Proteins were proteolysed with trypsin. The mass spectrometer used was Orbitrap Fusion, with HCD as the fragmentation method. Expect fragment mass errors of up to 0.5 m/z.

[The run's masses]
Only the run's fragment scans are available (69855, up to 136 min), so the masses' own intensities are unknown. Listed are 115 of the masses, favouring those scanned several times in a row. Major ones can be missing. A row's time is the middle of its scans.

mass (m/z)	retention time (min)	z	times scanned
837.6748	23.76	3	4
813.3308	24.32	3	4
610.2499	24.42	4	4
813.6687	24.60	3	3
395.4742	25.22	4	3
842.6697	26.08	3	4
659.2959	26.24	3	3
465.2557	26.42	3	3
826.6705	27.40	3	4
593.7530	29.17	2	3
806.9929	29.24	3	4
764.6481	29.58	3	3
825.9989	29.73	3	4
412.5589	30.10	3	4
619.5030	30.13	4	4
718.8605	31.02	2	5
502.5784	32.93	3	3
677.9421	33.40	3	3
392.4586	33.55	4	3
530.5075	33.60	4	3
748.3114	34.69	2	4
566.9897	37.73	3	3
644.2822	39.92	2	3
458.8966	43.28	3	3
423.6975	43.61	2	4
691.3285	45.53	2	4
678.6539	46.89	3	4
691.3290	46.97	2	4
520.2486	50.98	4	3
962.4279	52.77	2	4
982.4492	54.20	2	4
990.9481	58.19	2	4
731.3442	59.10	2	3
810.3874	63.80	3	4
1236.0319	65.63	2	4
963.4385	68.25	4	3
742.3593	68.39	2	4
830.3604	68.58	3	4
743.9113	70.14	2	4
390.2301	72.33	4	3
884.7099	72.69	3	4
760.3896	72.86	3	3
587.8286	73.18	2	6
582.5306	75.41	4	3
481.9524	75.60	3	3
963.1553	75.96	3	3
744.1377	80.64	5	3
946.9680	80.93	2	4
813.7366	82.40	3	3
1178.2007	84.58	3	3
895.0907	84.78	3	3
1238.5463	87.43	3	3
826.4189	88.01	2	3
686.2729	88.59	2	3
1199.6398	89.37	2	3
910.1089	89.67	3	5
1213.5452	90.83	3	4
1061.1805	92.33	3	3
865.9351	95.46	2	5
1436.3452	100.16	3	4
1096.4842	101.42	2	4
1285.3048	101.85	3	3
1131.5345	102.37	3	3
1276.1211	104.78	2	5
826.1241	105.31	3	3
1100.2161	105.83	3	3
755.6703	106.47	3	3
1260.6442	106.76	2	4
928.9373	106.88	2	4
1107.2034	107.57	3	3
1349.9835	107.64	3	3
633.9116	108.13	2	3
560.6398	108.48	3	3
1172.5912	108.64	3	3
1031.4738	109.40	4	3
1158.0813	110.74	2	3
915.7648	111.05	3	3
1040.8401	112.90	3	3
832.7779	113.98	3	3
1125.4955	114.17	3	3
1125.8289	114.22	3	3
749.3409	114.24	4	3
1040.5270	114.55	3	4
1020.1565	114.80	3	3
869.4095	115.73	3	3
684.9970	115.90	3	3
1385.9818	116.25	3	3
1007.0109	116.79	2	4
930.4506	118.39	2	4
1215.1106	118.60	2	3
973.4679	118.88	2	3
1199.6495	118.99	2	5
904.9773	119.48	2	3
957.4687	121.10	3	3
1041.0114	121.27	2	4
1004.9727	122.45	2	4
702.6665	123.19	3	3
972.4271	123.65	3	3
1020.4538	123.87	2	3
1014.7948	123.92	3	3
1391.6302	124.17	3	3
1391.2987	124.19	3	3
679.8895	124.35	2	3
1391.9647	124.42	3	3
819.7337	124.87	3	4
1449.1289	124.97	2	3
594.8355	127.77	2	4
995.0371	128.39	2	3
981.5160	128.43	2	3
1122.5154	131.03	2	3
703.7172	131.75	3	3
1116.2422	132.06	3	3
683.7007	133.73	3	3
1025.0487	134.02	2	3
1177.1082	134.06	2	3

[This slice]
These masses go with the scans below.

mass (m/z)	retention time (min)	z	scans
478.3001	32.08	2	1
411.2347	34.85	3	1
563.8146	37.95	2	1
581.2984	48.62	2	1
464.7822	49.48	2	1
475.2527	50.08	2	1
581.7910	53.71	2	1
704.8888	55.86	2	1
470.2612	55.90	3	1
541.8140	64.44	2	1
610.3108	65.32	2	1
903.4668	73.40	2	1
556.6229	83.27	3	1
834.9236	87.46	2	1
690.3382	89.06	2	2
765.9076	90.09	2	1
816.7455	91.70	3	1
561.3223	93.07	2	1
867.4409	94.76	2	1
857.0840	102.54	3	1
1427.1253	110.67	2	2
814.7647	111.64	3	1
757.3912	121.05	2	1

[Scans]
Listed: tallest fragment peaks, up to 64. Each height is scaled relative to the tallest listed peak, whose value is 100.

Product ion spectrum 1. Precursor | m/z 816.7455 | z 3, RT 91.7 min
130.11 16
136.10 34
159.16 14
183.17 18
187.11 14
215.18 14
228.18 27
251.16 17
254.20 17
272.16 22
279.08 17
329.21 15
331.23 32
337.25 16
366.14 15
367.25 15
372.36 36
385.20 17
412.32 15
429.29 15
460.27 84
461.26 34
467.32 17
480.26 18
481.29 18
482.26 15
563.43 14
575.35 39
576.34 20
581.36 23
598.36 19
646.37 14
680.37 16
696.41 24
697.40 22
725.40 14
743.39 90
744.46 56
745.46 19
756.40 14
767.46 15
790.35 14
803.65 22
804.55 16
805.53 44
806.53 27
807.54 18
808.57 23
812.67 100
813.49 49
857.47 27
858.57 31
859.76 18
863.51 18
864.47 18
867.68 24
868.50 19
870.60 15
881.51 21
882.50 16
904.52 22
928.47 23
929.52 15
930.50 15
Explained peaks: 460.27 (y4) | 575.35 (y5 +N(+0.98)) | 646.37 (y6 +A) | 743.39 (y7 +P) | 372.36 (y7^2+) | 857.47 (y8 +N) | 429.29 (y8^2+) | 928.47 (y9 +A) | 812.67 (y16^2+) | 272.16 (b3 +GIT) | 598.36 (b6 +INV) | 725.40 (y7-H2O) | 254.20 (b3-H2O) | 367.25 (b4-H2O) | 481.29 (b5-H2O) | 581.36 (b6-NH3) | 904.52 (b9-H2O) | 385.20 (b4 or y3-H2O) | 461.26 (y4 isotope) | 744.46 (y7 isotope) | 929.52 (y9 isotope)
Proposed sequence: GITINVVQPGPIDTDANPAN(+0.98)GPMR
Reliability: 0.85

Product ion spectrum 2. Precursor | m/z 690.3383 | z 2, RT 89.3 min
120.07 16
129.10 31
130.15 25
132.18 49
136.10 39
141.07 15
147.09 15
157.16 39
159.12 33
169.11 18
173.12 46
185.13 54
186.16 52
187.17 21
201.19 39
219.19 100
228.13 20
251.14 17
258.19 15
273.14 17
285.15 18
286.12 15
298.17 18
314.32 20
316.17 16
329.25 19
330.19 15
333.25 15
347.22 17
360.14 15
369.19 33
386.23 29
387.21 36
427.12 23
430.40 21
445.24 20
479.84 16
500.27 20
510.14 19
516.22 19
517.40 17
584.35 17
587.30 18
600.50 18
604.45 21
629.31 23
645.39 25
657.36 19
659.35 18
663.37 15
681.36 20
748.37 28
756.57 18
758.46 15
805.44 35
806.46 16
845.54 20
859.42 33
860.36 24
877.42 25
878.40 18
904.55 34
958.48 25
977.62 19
Explained peaks: 132.18 (y1 +I) | 219.19 (y2 +S) | 347.22 (y3 +Q) | 604.45 (y6 +TVG) | 185.13 (b2 +LA) | 314.32 (b3 +E) | 500.27 (b5 +GE) | 629.31 (b6 +E) | 877.42 (b8 +FT) | 201.19 (y2-H2O) | 329.25 (y3-H2O) | 386.23 (y4-H2O) | 387.21 (y4-NH3) | 587.30 (y6-NH3) | 758.46 (b7-H2O) | 859.42 (b8-H2O) | 958.48 (b9-H2O) | 157.16 (a2) | 748.37 (a7) | 681.36 (parent-H2O^2+) | 120.07 (imm. F) | 878.40 (b8 isotope)
Proposed sequence: LAEGEEFTVGQSI
Reliability: 0.99

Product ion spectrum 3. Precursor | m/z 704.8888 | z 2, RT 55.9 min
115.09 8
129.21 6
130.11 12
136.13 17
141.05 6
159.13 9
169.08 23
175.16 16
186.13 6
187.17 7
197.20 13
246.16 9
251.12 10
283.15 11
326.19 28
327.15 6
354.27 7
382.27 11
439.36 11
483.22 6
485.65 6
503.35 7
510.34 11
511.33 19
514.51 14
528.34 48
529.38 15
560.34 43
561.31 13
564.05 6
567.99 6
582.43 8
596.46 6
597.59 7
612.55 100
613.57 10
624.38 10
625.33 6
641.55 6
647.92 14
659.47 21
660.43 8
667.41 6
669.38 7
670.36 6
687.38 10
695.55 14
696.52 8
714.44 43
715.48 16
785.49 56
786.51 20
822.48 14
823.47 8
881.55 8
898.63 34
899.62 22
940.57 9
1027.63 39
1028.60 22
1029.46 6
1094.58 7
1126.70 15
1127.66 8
Explained peaks: 175.16 (y1 +R) | 528.34 (y4 +PQK) | 714.44 (y5 +W) | 785.49 (y6 +A) | 898.63 (y7 +I) | 1027.63 (y8 +E) | 514.51 (y8^2+) | 1126.70 (y9 +V) | 564.05 (y9^2+) | 612.55 (y10^2+ +P) | 647.92 (y11^2+ +A) | 115.09 (b2 +GG) | 186.13 (b3 +A) | 283.15 (b4 +P) | 382.27 (b5 +V) | 511.33 (b6 +E) | 624.38 (b7 +I) | 695.55 (b8 +A) | 510.34 (y4-H2O) | 169.08 (b3-NH3) | 354.27 (a5) | 483.22 (a6) | 596.46 (a7) | 159.13 (imm. W) | 529.38 (y4 isotope) | 715.48 (y5 isotope) | 786.51 (y6 isotope) | 899.62 (y7 isotope) | 1028.60 (y8 isotope) | 1127.66 (y9 isotope)
Proposed sequence: GGAPVEIAWPQKR
Reliability: 0.99

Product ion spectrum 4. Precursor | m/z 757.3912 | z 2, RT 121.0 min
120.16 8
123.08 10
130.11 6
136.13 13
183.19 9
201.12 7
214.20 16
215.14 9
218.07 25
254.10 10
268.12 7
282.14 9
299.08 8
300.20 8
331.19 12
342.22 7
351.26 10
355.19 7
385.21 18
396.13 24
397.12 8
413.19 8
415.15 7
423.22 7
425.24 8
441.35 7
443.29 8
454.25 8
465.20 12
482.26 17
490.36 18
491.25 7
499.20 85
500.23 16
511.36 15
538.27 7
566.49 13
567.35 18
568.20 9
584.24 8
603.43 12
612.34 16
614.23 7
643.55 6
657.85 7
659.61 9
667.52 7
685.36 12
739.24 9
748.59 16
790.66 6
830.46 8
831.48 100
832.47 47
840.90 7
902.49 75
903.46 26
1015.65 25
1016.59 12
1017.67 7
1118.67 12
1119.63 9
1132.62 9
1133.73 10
Explained peaks: 490.36 (y4) | 603.43 (y5 +I) | 831.48 (y7 +PM) | 902.49 (y8 +A) | 1015.65 (y9 +L) | 1118.67 (y10 +C) | 183.19 (b2 +[-17.0265]-QA) | 282.14 (b3 +V) | 396.13 (b4 +N) | 499.20 (b5 +C) | 612.34 (b6 +L) | 130.11 (y1-NH3) | 482.26 (b5-NH3) | 254.10 (a3) | 584.24 (a6) | 748.59 (parent-H2O^2+) | 397.12 (b4 isotope) | 491.25 (y4 isotope) | 500.23 (b5 isotope) | 832.47 (y7 isotope) | 903.46 (y8 isotope) | 1016.59 (y9 isotope) | 1119.63 (y10 isotope)
Proposed sequence: [-17.0265]-QAVNCLAPMITLEK
Reliability: 0.90

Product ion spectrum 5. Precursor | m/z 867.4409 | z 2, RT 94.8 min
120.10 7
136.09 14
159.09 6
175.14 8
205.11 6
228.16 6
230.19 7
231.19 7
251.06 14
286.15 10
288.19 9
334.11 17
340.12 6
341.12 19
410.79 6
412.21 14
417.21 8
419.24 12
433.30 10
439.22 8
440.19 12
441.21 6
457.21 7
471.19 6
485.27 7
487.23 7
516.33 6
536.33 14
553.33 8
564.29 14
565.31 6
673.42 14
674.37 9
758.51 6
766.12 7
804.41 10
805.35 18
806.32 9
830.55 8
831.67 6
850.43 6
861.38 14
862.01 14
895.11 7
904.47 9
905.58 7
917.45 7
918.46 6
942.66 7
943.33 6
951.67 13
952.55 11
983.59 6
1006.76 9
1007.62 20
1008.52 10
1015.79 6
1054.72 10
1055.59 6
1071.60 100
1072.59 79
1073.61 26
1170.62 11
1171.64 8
Explained peaks: 175.14 (y1 +R) | 288.19 (y2 +I) | 417.21 (y3 +E) | 516.33 (y4 +V) | 1071.60 (y9) | 1170.62 (y10 +V) | 205.11 (b2 +FG) | 334.11 (b3 +E) | 433.30 (b4 +V) | 564.29 (b5 +M) | 861.38 (b8 +VPT) | 536.33 (y9^2+ or a5) | 565.31 (b5 isotope) | 1072.59 (y9 isotope) | 1171.64 (y10 isotope)
Proposed sequence: FGEVMVPTEEVVEIR
Reliability: 0.99

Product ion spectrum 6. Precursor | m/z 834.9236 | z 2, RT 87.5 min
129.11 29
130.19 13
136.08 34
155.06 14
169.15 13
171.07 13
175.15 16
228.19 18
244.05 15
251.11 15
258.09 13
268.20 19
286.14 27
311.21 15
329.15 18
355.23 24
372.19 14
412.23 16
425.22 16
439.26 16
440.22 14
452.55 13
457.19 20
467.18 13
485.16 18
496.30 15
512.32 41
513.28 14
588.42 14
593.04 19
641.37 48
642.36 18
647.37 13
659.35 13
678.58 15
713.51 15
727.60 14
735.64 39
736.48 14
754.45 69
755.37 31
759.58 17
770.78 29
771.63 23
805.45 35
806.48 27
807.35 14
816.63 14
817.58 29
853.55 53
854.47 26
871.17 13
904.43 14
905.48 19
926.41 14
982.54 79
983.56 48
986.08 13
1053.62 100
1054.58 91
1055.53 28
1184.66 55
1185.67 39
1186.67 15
Explained peaks: 175.15 (y1 +R) | 425.22 (y3 +HI) | 512.32 (y4 +S) | 641.37 (y5 +E) | 754.45 (y6 +L) | 853.55 (y7 +V) | 982.54 (y8 +E) | 1053.62 (y9 +A) | 1184.66 (y10 +M) | 593.04 (y10^2+) | 735.64 (y13^2+ +N(+0.98)GL) | 129.11 (b2 +GA) | 372.19 (b5 +AN(+0.98)G) | 485.16 (b6 +L) | 355.23 (b5-NH3) | 467.18 (b6-H2O) | 457.19 (a6) | 659.35 (a8) | 513.28 (y4 isotope) | 642.36 (y5 isotope) | 755.37 (y6 isotope) | 854.47 (y7 isotope) | 983.56 (y8 isotope) | 1185.67 (y10 isotope)
Proposed sequence: GAAN(+0.98)GLMAEVLESHIR
Reliability: 0.85

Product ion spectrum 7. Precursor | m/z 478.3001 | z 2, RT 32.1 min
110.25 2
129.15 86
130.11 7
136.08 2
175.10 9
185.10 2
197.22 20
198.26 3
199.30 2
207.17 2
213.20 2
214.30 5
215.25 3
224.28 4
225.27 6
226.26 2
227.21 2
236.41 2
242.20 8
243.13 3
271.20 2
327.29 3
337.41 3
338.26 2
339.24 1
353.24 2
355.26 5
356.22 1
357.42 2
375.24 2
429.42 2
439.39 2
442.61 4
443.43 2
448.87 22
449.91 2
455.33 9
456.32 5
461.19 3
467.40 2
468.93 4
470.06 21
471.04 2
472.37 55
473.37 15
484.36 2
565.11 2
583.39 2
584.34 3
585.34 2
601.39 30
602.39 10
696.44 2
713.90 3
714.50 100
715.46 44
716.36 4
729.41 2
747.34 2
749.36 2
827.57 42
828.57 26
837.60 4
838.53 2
Explained peaks: 473.37 (y4) | 601.39 (y5 +Q) | 714.50 (y6 +L) | 827.57 (y7 +I) | 242.20 (b2 +QI) | 355.26 (b3 +L) | 129.15 (y1-H2O) | 583.39 (y5-H2O) | 584.34 (y5-NH3) | 224.28 (b2-H2O) | 225.27 (b2-NH3) | 214.30 (a2) | 327.29 (a3) | 455.33 (y4-H2O or a4) | 356.22 (b3 isotope) | 602.39 (y5 isotope) | 715.46 (y6 isotope) | 828.57 (y7 isotope)
Proposed sequence: QILQPKTK
Reliability: 0.85

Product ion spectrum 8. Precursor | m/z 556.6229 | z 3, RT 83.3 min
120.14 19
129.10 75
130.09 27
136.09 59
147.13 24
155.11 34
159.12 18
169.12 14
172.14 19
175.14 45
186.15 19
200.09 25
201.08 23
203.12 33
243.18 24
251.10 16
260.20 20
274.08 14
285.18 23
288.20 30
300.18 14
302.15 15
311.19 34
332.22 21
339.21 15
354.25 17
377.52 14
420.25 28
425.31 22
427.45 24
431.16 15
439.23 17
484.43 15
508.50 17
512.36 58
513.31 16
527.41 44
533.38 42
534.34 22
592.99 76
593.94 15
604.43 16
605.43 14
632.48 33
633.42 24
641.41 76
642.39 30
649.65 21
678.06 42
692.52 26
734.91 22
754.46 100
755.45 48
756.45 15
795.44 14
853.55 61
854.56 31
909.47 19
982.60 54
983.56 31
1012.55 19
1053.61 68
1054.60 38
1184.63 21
Relative to scan 6, the neutral mass is about 0.99 Da lighter. The peaks in common include scan 6's y4, y5, y6, y7, y8, y9, y10 and y10^2+.
Explained peaks: 175.14 (y1 +R) | 288.20 (y2 +I) | 425.31 (y3 +H) | 512.36 (y4 +S) | 641.41 (y5 +E) | 754.46 (y6 +L) | 853.55 (y7 +V) | 982.60 (y8 +E) | 1053.61 (y9 +A) | 527.41 (y9^2+) | 1184.63 (y10 +M) | 592.99 (y10^2+) | 649.65 (y11^2+ +L) | 678.06 (y12^2+ +G) | 734.91 (y13^2+ +N) | 129.10 (b2 +GA) | 200.09 (b3 +A) | 186.15 (b5^2+ +NG) | 354.25 (b5-NH3) | 172.14 (a3) | 427.45 (y7^2+ or y11-H2O^3+) | 484.43 (b6 or y13-H2O^3+) | 513.31 (y4 isotope) | 642.39 (y5 isotope) | 755.45 (y6 isotope) | 854.56 (y7 isotope) | 983.56 (y8 isotope) | 1054.60 (y9 isotope)
Proposed sequence: GAANGLMAEVLESHIR
Reliability: 0.99

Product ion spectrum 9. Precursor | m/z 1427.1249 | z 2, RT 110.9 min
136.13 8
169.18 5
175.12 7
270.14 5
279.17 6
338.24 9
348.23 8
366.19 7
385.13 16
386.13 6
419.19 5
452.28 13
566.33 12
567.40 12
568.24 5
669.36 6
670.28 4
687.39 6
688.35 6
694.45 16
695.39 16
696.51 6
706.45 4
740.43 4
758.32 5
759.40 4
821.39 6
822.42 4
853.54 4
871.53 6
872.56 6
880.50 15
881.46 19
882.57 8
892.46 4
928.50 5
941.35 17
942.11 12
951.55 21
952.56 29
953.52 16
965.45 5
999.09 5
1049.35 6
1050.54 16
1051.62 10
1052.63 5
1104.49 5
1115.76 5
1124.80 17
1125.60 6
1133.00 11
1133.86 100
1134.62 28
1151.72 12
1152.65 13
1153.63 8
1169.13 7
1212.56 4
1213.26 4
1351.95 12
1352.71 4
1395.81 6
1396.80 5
Explained peaks: no assignments
Proposed sequence: no peptide assigned

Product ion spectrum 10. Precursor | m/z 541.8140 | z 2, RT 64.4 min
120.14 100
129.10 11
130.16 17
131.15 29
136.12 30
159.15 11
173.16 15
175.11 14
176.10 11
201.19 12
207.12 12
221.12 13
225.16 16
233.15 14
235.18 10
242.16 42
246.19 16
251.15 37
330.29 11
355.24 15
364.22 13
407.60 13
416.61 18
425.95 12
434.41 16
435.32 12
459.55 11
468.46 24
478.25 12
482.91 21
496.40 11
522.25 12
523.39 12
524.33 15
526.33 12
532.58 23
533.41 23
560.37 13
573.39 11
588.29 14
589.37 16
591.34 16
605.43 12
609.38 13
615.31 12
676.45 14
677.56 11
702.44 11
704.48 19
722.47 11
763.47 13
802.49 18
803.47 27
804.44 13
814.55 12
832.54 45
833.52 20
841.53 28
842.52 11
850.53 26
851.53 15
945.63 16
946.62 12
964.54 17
Explained peaks: 120.14 (y1 +T) | 233.15 (y2 +L) | 478.25 (y5 +ASS) | 615.31 (y6 +H) | 841.53 (y8 +LI) | 242.16 (b2 +LQ) | 355.24 (b3 +L) | 468.46 (b4 +I) | 605.43 (b5 +H) | 676.45 (b6 +A) | 763.47 (b7 +S) | 850.53 (b8 +S) | 225.16 (b2-NH3) | 832.54 (b8-H2O) | 945.63 (b9-H2O) | 842.52 (y8 isotope) | 851.53 (b8 isotope)
Proposed sequence: LQLIHASSLT
Reliability: 0.99

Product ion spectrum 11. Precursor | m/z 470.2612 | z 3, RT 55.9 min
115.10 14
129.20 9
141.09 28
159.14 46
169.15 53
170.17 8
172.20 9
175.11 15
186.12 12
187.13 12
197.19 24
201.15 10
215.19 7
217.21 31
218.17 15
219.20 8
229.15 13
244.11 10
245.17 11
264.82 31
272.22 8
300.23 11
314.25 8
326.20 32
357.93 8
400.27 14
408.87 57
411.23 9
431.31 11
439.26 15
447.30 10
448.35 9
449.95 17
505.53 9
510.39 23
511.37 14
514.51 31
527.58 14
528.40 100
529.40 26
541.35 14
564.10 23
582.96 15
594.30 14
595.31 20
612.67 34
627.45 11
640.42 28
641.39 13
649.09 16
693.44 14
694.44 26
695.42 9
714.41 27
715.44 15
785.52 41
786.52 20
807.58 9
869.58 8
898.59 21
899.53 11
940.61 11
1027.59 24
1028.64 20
The same neutral mass as scan 3, at another charge and at about the same time. The peaks in common include scan 3's y4, y5, y6, y7, y8, y8^2+, y9^2+ and y10^2+.
Explained peaks: 175.11 (y1 +R) | 431.31 (y3 +QK) | 528.40 (y4 +P) | 264.82 (y4^2+) | 714.41 (y5 +W) | 357.93 (y5^2+) | 785.52 (y6 +A) | 898.59 (y7 +I) | 449.95 (y7^2+) | 1027.59 (y8 +E) | 514.51 (y8^2+) | 564.10 (y9^2+ +V) | 612.67 (y10^2+ +P) | 408.87 (y10^3+) | 115.10 (b2 +GG) | 186.12 (b3 +A) | 510.39 (y4-H2O) | 159.14 (imm. W) | 529.40 (y4 isotope) | 715.44 (y5 isotope) | 786.52 (y6 isotope) | 899.53 (y7 isotope) | 1028.64 (y8 isotope)
Proposed sequence: GGAPVEIAWPQKR
Reliability: 0.99

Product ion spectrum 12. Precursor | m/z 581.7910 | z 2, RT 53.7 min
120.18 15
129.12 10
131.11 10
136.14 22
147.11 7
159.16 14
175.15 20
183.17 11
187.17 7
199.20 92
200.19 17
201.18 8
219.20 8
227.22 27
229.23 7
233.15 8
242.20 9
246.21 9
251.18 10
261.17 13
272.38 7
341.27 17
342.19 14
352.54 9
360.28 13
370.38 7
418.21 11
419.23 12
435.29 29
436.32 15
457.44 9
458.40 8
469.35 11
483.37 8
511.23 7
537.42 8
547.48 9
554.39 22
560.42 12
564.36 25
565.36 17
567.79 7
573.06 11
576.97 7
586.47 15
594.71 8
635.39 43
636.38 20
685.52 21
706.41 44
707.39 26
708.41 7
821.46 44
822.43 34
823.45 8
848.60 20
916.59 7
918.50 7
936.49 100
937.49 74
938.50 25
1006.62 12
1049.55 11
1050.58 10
Explained peaks: 175.15 (y1 +R) | 435.29 (y3 +PY) | 564.36 (y4 +E) | 635.39 (y5 +A) | 706.41 (y6 +A) | 821.46 (y7 +N(+0.98)) | 936.49 (y8 +D) | 1049.55 (y9 +L) | 227.22 (b2 +LL) | 918.50 (y8-H2O) | 511.23 (b5-NH3) | 199.20 (a2) | 573.06 (parent-H2O^2+) | 136.14 (imm. Y) | 636.38 (y5 isotope) | 707.39 (y6 isotope) | 937.49 (y8 isotope)
Proposed sequence: LLDN(+0.98)AAEPYR
Reliability: 0.98

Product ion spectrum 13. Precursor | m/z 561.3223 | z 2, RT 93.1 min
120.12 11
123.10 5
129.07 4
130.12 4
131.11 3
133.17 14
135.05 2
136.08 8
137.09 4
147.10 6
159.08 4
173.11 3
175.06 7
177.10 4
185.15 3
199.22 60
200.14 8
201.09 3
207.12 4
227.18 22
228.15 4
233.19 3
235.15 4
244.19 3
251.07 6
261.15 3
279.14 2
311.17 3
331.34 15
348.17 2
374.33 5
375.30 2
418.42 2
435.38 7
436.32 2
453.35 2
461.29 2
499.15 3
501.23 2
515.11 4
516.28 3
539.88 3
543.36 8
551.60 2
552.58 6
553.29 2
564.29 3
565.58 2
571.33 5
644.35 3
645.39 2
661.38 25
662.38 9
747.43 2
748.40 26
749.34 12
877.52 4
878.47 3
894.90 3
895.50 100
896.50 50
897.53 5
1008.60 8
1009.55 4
Explained peaks: 175.06 (y1 +R) | 435.38 (y3 +FL) | 564.29 (y4 +E) | 661.38 (y5 +P) | 331.34 (y5^2+) | 748.40 (y6 +S) | 895.50 (y7 +F) | 1008.60 (y8 +I) | 227.18 (b2 +II) | 374.33 (b3 +F) | 461.29 (b4 +S) | 644.35 (y5-NH3) | 877.52 (y7-H2O) | 199.22 (a2) | 120.12 (imm. F) | 436.32 (y3 isotope) | 662.38 (y5 isotope) | 749.34 (y6 isotope) | 896.50 (y7 isotope) | 1009.55 (y8 isotope)
Proposed sequence: IIFSPEFLR
Reliability: 0.99

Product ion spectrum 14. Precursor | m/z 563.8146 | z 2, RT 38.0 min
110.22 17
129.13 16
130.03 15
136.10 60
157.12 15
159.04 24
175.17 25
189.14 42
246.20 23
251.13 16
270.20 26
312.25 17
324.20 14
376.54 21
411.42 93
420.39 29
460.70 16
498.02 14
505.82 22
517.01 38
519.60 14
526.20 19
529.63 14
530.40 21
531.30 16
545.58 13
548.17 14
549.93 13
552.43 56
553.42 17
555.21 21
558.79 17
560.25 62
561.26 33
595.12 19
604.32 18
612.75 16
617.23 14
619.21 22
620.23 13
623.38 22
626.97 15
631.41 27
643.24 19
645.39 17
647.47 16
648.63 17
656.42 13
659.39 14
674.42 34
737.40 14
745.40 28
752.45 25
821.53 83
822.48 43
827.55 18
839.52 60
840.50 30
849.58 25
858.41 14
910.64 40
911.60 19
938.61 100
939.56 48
Explained peaks: 189.14 (y2 +VA) | 674.42 (y7) | 745.40 (y8 +A) | 552.43 (b5) | 623.38 (b6 +A) | 752.45 (b7 +E) | 839.52 (b8 +S) | 938.61 (b9 +V) | 270.20 (y3-H2O) | 656.42 (y7-H2O) | 821.53 (b8-H2O) | 129.13 (a1) | 553.42 (b5 isotope) | 822.48 (b8-H2O isotope) | 840.50 (b8 isotope) | 939.56 (b9 isotope)
Proposed sequence: RQPAVAESVVA
Reliability: 0.99

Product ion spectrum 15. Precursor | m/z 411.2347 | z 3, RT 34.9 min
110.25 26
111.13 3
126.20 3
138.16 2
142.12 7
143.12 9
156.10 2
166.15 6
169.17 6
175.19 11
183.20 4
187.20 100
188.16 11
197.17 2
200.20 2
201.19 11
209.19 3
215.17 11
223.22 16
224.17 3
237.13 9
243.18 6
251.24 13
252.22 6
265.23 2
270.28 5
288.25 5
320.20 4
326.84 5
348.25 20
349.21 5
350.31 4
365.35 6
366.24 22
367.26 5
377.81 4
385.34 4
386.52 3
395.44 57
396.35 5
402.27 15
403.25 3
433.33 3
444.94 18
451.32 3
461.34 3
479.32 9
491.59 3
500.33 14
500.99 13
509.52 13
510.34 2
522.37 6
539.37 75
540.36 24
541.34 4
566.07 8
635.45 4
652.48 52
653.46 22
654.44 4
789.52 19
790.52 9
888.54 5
Explained peaks: 175.19 (y1 +R) | 288.25 (y2 +L) | 402.27 (y3 +N) | 539.37 (y4 +H) | 652.48 (y5 +I) | 326.84 (y5^2+) | 789.52 (y6 +H) | 395.44 (y6^2+) | 888.54 (y7 +V) | 444.94 (y7^2+) | 509.52 (y8^2+ +E) | 566.07 (y9^2+ +L) | 215.17 (b2 +TL) | 522.37 (y4-NH3) | 635.45 (y5-NH3) | 500.33 (y8-H2O^2+) | 197.17 (b2-H2O) | 187.20 (a2) | 110.25 (imm. H) | 403.25 (y3 isotope) | 540.36 (y4 isotope) | 653.46 (y5 isotope) | 790.52 (y6 isotope)
Proposed sequence: TLEVHIHNLR
Reliability: 0.99

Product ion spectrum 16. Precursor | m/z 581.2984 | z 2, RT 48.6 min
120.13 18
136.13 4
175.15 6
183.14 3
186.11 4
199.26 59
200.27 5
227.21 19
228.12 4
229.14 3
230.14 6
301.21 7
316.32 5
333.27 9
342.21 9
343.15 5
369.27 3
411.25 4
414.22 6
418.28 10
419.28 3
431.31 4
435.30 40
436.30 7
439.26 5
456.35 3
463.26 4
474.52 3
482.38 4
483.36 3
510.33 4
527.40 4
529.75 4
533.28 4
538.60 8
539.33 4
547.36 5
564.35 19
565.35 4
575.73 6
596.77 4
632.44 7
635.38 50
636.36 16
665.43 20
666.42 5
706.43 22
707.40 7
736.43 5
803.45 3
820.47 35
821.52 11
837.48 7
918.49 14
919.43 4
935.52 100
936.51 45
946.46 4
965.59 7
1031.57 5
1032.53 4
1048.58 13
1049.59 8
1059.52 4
Compared with scan 12, this peptide measures about 0.99 Da lighter. Shared peaks include that scan's b2, y1, y3, y4, y5 and y6.
Explained peaks: 175.15 (y1 +R) | 435.30 (y3 +PY) | 564.35 (y4 +E) | 635.38 (y5 +A) | 706.43 (y6 +A) | 820.47 (y7 +N) | 935.52 (y8 +D) | 1048.58 (y9 +L) | 227.21 (b2 +LL) | 342.21 (b3 +D) | 456.35 (b4 +N) | 527.40 (b5 +A) | 418.28 (y3-NH3) | 547.36 (y4-NH3) | 803.45 (y7-NH3) | 918.49 (y8-NH3) | 1031.57 (y9-NH3) | 439.26 (b4-NH3) | 510.33 (b5-NH3) | 199.26 (a2) | 136.13 (imm. Y) | 419.28 (y3-NH3 isotope) | 436.30 (y3 isotope) | 565.35 (y4 isotope) | 636.36 (y5 isotope) | 707.40 (y6 isotope) | 821.52 (y7 isotope) | 919.43 (y8-NH3 isotope) | 936.51 (y8 isotope) | 1032.53 (y9-NH3 isotope) | 1049.59 (y9 isotope)
Proposed sequence: LLDNAAEPYR
Reliability: 0.99

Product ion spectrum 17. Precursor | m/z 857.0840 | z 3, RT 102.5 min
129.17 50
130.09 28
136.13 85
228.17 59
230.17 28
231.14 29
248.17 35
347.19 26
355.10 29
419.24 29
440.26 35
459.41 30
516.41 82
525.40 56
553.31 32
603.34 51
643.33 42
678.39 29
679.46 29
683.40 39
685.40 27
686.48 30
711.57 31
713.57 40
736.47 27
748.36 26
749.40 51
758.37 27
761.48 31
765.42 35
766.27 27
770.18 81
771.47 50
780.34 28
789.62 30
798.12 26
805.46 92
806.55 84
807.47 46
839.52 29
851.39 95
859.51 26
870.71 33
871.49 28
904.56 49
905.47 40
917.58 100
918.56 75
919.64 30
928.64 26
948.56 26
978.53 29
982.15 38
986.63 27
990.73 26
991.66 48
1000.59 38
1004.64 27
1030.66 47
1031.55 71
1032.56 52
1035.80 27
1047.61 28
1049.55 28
Explained peaks: 248.17 (y2 +TK) | 347.19 (y3 +V) | 683.40 (y6 +HAQ) | 917.58 (y8 +FS) | 459.41 (y8^2+) | 1030.66 (y9 +I) | 948.56 (b8) | 1049.55 (b9 +T) | 525.40 (b9^2+) | 770.18 (b13^2+) | 1047.61 (b18^2+) | 129.17 (y1-H2O) | 230.17 (y2-H2O) | 355.10 (b3-H2O) | 685.40 (b6-H2O) | 231.14 (a2 or y2-NH3) | 136.13 (imm. Y) | 918.56 (y8 isotope)
Proposed sequence: EENKSDMNTVLNYIFSHAQVTK as its M+1 isotope
Reliability: 0.80
Other possibilities: EENKSDMNTVLN(+0.98)YIFSHAQVTK, probability 0.10
The 1 Da shift has two readings: isotope or deamidation.

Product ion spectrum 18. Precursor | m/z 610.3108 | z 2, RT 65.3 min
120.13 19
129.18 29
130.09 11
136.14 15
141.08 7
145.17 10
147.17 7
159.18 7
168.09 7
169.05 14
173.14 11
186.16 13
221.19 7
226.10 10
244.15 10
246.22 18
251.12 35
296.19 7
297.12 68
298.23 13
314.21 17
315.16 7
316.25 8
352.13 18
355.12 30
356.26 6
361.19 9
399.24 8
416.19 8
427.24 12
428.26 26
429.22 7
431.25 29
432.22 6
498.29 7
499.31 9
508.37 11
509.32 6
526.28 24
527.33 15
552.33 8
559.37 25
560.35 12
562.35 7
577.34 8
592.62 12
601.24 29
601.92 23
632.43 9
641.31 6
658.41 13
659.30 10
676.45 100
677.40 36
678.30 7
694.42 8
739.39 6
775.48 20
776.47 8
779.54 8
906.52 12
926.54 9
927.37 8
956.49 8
Explained peaks: 246.22 (y2 +KV) | 361.19 (y3 +D) | 508.37 (y4 +F) | 676.45 (y6 +PA) | 775.48 (y7 +V) | 906.52 (y8 +M) | 186.16 (b2 +QG) | 314.21 (b3 +Q) | 641.31 (b6 +MVP) | 562.35 (y5-NH3) | 658.41 (y6-H2O) | 168.09 (b2-H2O) | 169.05 (b2-NH3) | 296.19 (b3-H2O) | 297.12 (b3-NH3) | 427.24 (b4-H2O) | 428.26 (b4-NH3) | 526.28 (b5-H2O) | 694.42 (b7-H2O) | 956.49 (b9-H2O) | 601.24 (parent-H2O^2+) | 120.13 (imm. F) | 429.22 (b4-NH3 isotope) | 677.40 (y6 isotope) | 776.47 (y7 isotope)
Proposed sequence: QGQMVPAFDKV
Reliability: 0.99

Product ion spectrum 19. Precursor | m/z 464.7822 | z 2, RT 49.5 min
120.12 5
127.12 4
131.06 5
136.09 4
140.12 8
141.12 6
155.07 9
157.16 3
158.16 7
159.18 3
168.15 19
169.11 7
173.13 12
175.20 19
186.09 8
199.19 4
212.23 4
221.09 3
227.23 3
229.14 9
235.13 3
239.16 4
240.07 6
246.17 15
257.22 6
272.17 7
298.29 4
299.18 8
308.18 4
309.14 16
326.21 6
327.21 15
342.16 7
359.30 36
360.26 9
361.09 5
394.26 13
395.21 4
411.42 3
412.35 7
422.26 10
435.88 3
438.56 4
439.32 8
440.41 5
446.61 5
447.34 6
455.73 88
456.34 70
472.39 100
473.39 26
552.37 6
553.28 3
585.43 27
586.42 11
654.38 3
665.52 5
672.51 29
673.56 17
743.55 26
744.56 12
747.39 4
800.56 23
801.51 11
Explained peaks: 175.20 (y1 +R) | 246.17 (y2 +A) | 359.30 (y3 +L) | 472.39 (y4 +L) | 585.43 (y5 +I) | 672.51 (y6 +S) | 743.55 (y7 +A) | 800.56 (y8 +G) | 186.09 (b2 +QG) | 257.22 (b3 +A) | 157.16 (y1-H2O) | 168.15 (b2-H2O) | 239.16 (b3-H2O) | 240.07 (b3-NH3) | 326.21 (b4-H2O) | 327.21 (b4-NH3) | 439.32 (b5-H2O) | 552.37 (b6-H2O) | 665.52 (b7-H2O) | 229.14 (a3 or y2-NH3) | 455.73 (parent-H2O^2+) | 360.26 (y3 isotope) | 473.39 (y4 isotope) | 586.42 (y5 isotope) | 744.56 (y7 isotope) | 801.51 (y8 isotope)
Proposed sequence: QGASILLAR
Reliability: 0.99

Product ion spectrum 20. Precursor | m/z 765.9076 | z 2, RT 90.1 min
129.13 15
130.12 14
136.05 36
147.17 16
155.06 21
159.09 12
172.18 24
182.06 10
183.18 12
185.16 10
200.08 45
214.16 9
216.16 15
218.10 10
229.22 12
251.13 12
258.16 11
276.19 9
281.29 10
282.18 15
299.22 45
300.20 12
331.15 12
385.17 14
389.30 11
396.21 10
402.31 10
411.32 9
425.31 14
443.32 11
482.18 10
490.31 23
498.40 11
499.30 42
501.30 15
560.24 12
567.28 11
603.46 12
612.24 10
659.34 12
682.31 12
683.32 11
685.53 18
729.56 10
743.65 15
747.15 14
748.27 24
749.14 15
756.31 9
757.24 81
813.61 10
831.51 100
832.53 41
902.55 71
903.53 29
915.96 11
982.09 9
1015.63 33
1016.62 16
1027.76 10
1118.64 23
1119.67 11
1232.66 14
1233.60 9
Against scan 4, the neutral mass is about 17.03 Da heavier. Recurring here: scan 4's y4, y5, y7, y8, y9 and y10. Moved by the same mass: scan 4's b2 to 200.08, b3 to 299.22.
Explained peaks: 147.17 (y1 +K) | 276.19 (y2 +E) | 389.30 (y3 +L) | 490.31 (y4 +T) | 603.46 (y5 +I) | 831.51 (y7 +PM) | 902.55 (y8 +A) | 1015.63 (y9 +L) | 1118.64 (y10 +C) | 1232.66 (y11 +N) | 200.08 (b2 +QA) | 299.22 (b3 +V) | 129.13 (y1-H2O) | 258.16 (y2-H2O) | 182.06 (b2-H2O) | 183.18 (b2-NH3) | 281.29 (b3-H2O) | 282.18 (b3-NH3) | 396.21 (b4-NH3) | 612.24 (b6-NH3) | 682.31 (b7-H2O) | 172.18 (a2) | 385.17 (a4) | 499.30 (b5-NH3 or y9-H2O^2+) | 757.24 (parent-H2O^2+) | 832.53 (y7 isotope) | 903.53 (y8 isotope) | 1016.62 (y9 isotope) | 1119.67 (y10 isotope) | 1233.60 (y11 isotope)
Proposed sequence: QAVNCLAPMITLEK
Reliability: 0.90

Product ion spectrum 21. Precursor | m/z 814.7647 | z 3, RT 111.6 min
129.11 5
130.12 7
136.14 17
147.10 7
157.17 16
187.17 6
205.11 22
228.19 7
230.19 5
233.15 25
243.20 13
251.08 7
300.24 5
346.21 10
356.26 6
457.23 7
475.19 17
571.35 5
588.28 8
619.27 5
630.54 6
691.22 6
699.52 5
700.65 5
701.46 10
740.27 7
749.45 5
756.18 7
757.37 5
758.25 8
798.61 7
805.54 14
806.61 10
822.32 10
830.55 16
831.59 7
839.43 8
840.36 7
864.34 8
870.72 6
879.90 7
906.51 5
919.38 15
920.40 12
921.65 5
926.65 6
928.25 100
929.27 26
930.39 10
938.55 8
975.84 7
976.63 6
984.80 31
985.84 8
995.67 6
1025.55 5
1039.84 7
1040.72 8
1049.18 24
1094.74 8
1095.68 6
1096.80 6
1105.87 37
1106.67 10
Explained peaks: 147.10 (y1 +K) | 630.54 (y5) | 701.46 (y6 +A) | 830.55 (y7 +E) | 822.32 (y14^2+) | 928.25 (y16^2+ +PD) | 984.80 (y17^2+ +L) | 1049.18 (y18^2+ +E) | 1105.87 (y19^2+ +L) | 233.15 (b2 +TM) | 346.21 (b3 +L) | 475.19 (b4 +E) | 588.28 (b5 +L) | 129.11 (y1-H2O) | 130.12 (y1-NH3) | 243.20 (y2-NH3) | 457.23 (b4-H2O) | 205.11 (a2) | 831.59 (y7 isotope)
Proposed sequence: TMLELPDQTKENLVEALQELK
Reliability: 0.99

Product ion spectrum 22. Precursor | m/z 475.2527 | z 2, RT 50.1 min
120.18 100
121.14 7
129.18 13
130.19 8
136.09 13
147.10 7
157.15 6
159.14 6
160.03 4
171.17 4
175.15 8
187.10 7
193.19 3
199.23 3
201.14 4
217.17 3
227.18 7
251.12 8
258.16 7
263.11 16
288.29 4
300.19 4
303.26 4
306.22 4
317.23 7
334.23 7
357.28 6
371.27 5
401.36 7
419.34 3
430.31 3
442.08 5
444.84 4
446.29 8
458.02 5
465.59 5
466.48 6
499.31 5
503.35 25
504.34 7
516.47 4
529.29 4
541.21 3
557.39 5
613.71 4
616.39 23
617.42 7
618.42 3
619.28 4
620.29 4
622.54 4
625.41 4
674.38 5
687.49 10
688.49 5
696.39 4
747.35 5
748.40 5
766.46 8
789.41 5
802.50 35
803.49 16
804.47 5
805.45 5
Explained peaks: 147.10 (y1 +K) | 446.29 (y4 +EAV) | 503.35 (y5 +G) | 616.39 (y6 +I) | 687.49 (y7 +A) | 802.50 (y8 +N(+0.98)) | 263.11 (b2 +FN(+0.98)) | 334.23 (b3 +A) | 504.34 (b5 +IG) | 803.49 (b8 +EAV) | 129.18 (y1-H2O) | 430.31 (b4-NH3) | 306.22 (a3) | 419.34 (a4) | 617.42 (y6 isotope) | 688.49 (y7 isotope) | 804.47 (b8 isotope)
Proposed sequence: FN(+0.98)AIGEAVK
Reliability: 0.98

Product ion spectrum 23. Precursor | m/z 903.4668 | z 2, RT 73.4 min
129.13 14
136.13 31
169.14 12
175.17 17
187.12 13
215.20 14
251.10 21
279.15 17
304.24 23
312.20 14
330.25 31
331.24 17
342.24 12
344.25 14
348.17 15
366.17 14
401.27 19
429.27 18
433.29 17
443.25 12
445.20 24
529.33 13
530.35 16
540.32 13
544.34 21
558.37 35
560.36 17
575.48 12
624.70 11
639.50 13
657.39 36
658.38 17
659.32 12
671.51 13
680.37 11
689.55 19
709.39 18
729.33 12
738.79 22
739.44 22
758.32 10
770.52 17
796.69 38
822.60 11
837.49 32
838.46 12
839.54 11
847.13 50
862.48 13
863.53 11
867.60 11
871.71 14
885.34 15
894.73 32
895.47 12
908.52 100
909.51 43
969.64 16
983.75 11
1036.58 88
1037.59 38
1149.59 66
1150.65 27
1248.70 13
Explained peaks: 175.17 (y1 +R) | 304.24 (y2 +E) | 433.29 (y3 +E) | 709.39 (y5 +FE) | 837.49 (y6 +Q) | 908.52 (y7 +A) | 1036.58 (y8 +K) | 1149.59 (y9 +L) | 575.48 (y9^2+) | 1248.70 (y10 +V) | 689.55 (y11^2+ +E) | 796.69 (y13^2+ +DV) | 847.13 (y14^2+ +T) | 215.20 (b2 +IT) | 330.25 (b3 +D) | 429.27 (b4 +V) | 558.37 (b5 +E) | 657.39 (b6 +V) | 770.52 (b7 +L) | 969.64 (b9 +KA) | 544.34 (y4-H2O) | 312.20 (b3-H2O) | 540.32 (b5-H2O) | 639.50 (b6-H2O) | 187.12 (a2) | 401.27 (a4) | 530.35 (a5) | 894.73 (parent-H2O^2+) | 658.38 (b6 isotope) | 838.46 (y6 isotope) | 909.51 (y7 isotope) | 1037.59 (y8 isotope) | 1150.65 (y9 isotope)
Proposed sequence: ITDVEVLKAQFEEER
Reliability: 0.99

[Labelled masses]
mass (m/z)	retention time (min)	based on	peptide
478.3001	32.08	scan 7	QILQPKTK
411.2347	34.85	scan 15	TLEVHIHNLR
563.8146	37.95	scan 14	RQPAVAESVVA
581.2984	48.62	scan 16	LLDNAAEPYR
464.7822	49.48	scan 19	QGASILLAR
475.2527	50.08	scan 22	FN(+0.98)AIGEAVK
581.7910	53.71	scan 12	LLDN(+0.98)AAEPYR
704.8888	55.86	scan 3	GGAPVEIAWPQKR
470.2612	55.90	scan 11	GGAPVEIAWPQKR
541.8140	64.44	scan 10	LQLIHASSLT
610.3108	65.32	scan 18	QGQMVPAFDKV
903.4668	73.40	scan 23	ITDVEVLKAQFEEER
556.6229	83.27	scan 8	GAANGLMAEVLESHIR
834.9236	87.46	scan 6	GAAN(+0.98)GLMAEVLESHIR
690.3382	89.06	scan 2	LAEGEEFTVGQSI
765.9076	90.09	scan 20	QAVNCLAPMITLEK
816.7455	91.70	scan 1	GITINVVQPGPIDTDANPAN(+0.98)GPMR
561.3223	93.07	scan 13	IIFSPEFLR
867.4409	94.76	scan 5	FGEVMVPTEEVVEIR
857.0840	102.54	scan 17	EENKSDMNTVLNYIFSHAQVTK as its M+1 isotope (uncertain)
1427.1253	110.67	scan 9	unassigned
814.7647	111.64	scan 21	TMLELPDQTKENLVEALQELK
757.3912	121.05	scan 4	[-17.0265]-QAVNCLAPMITLEK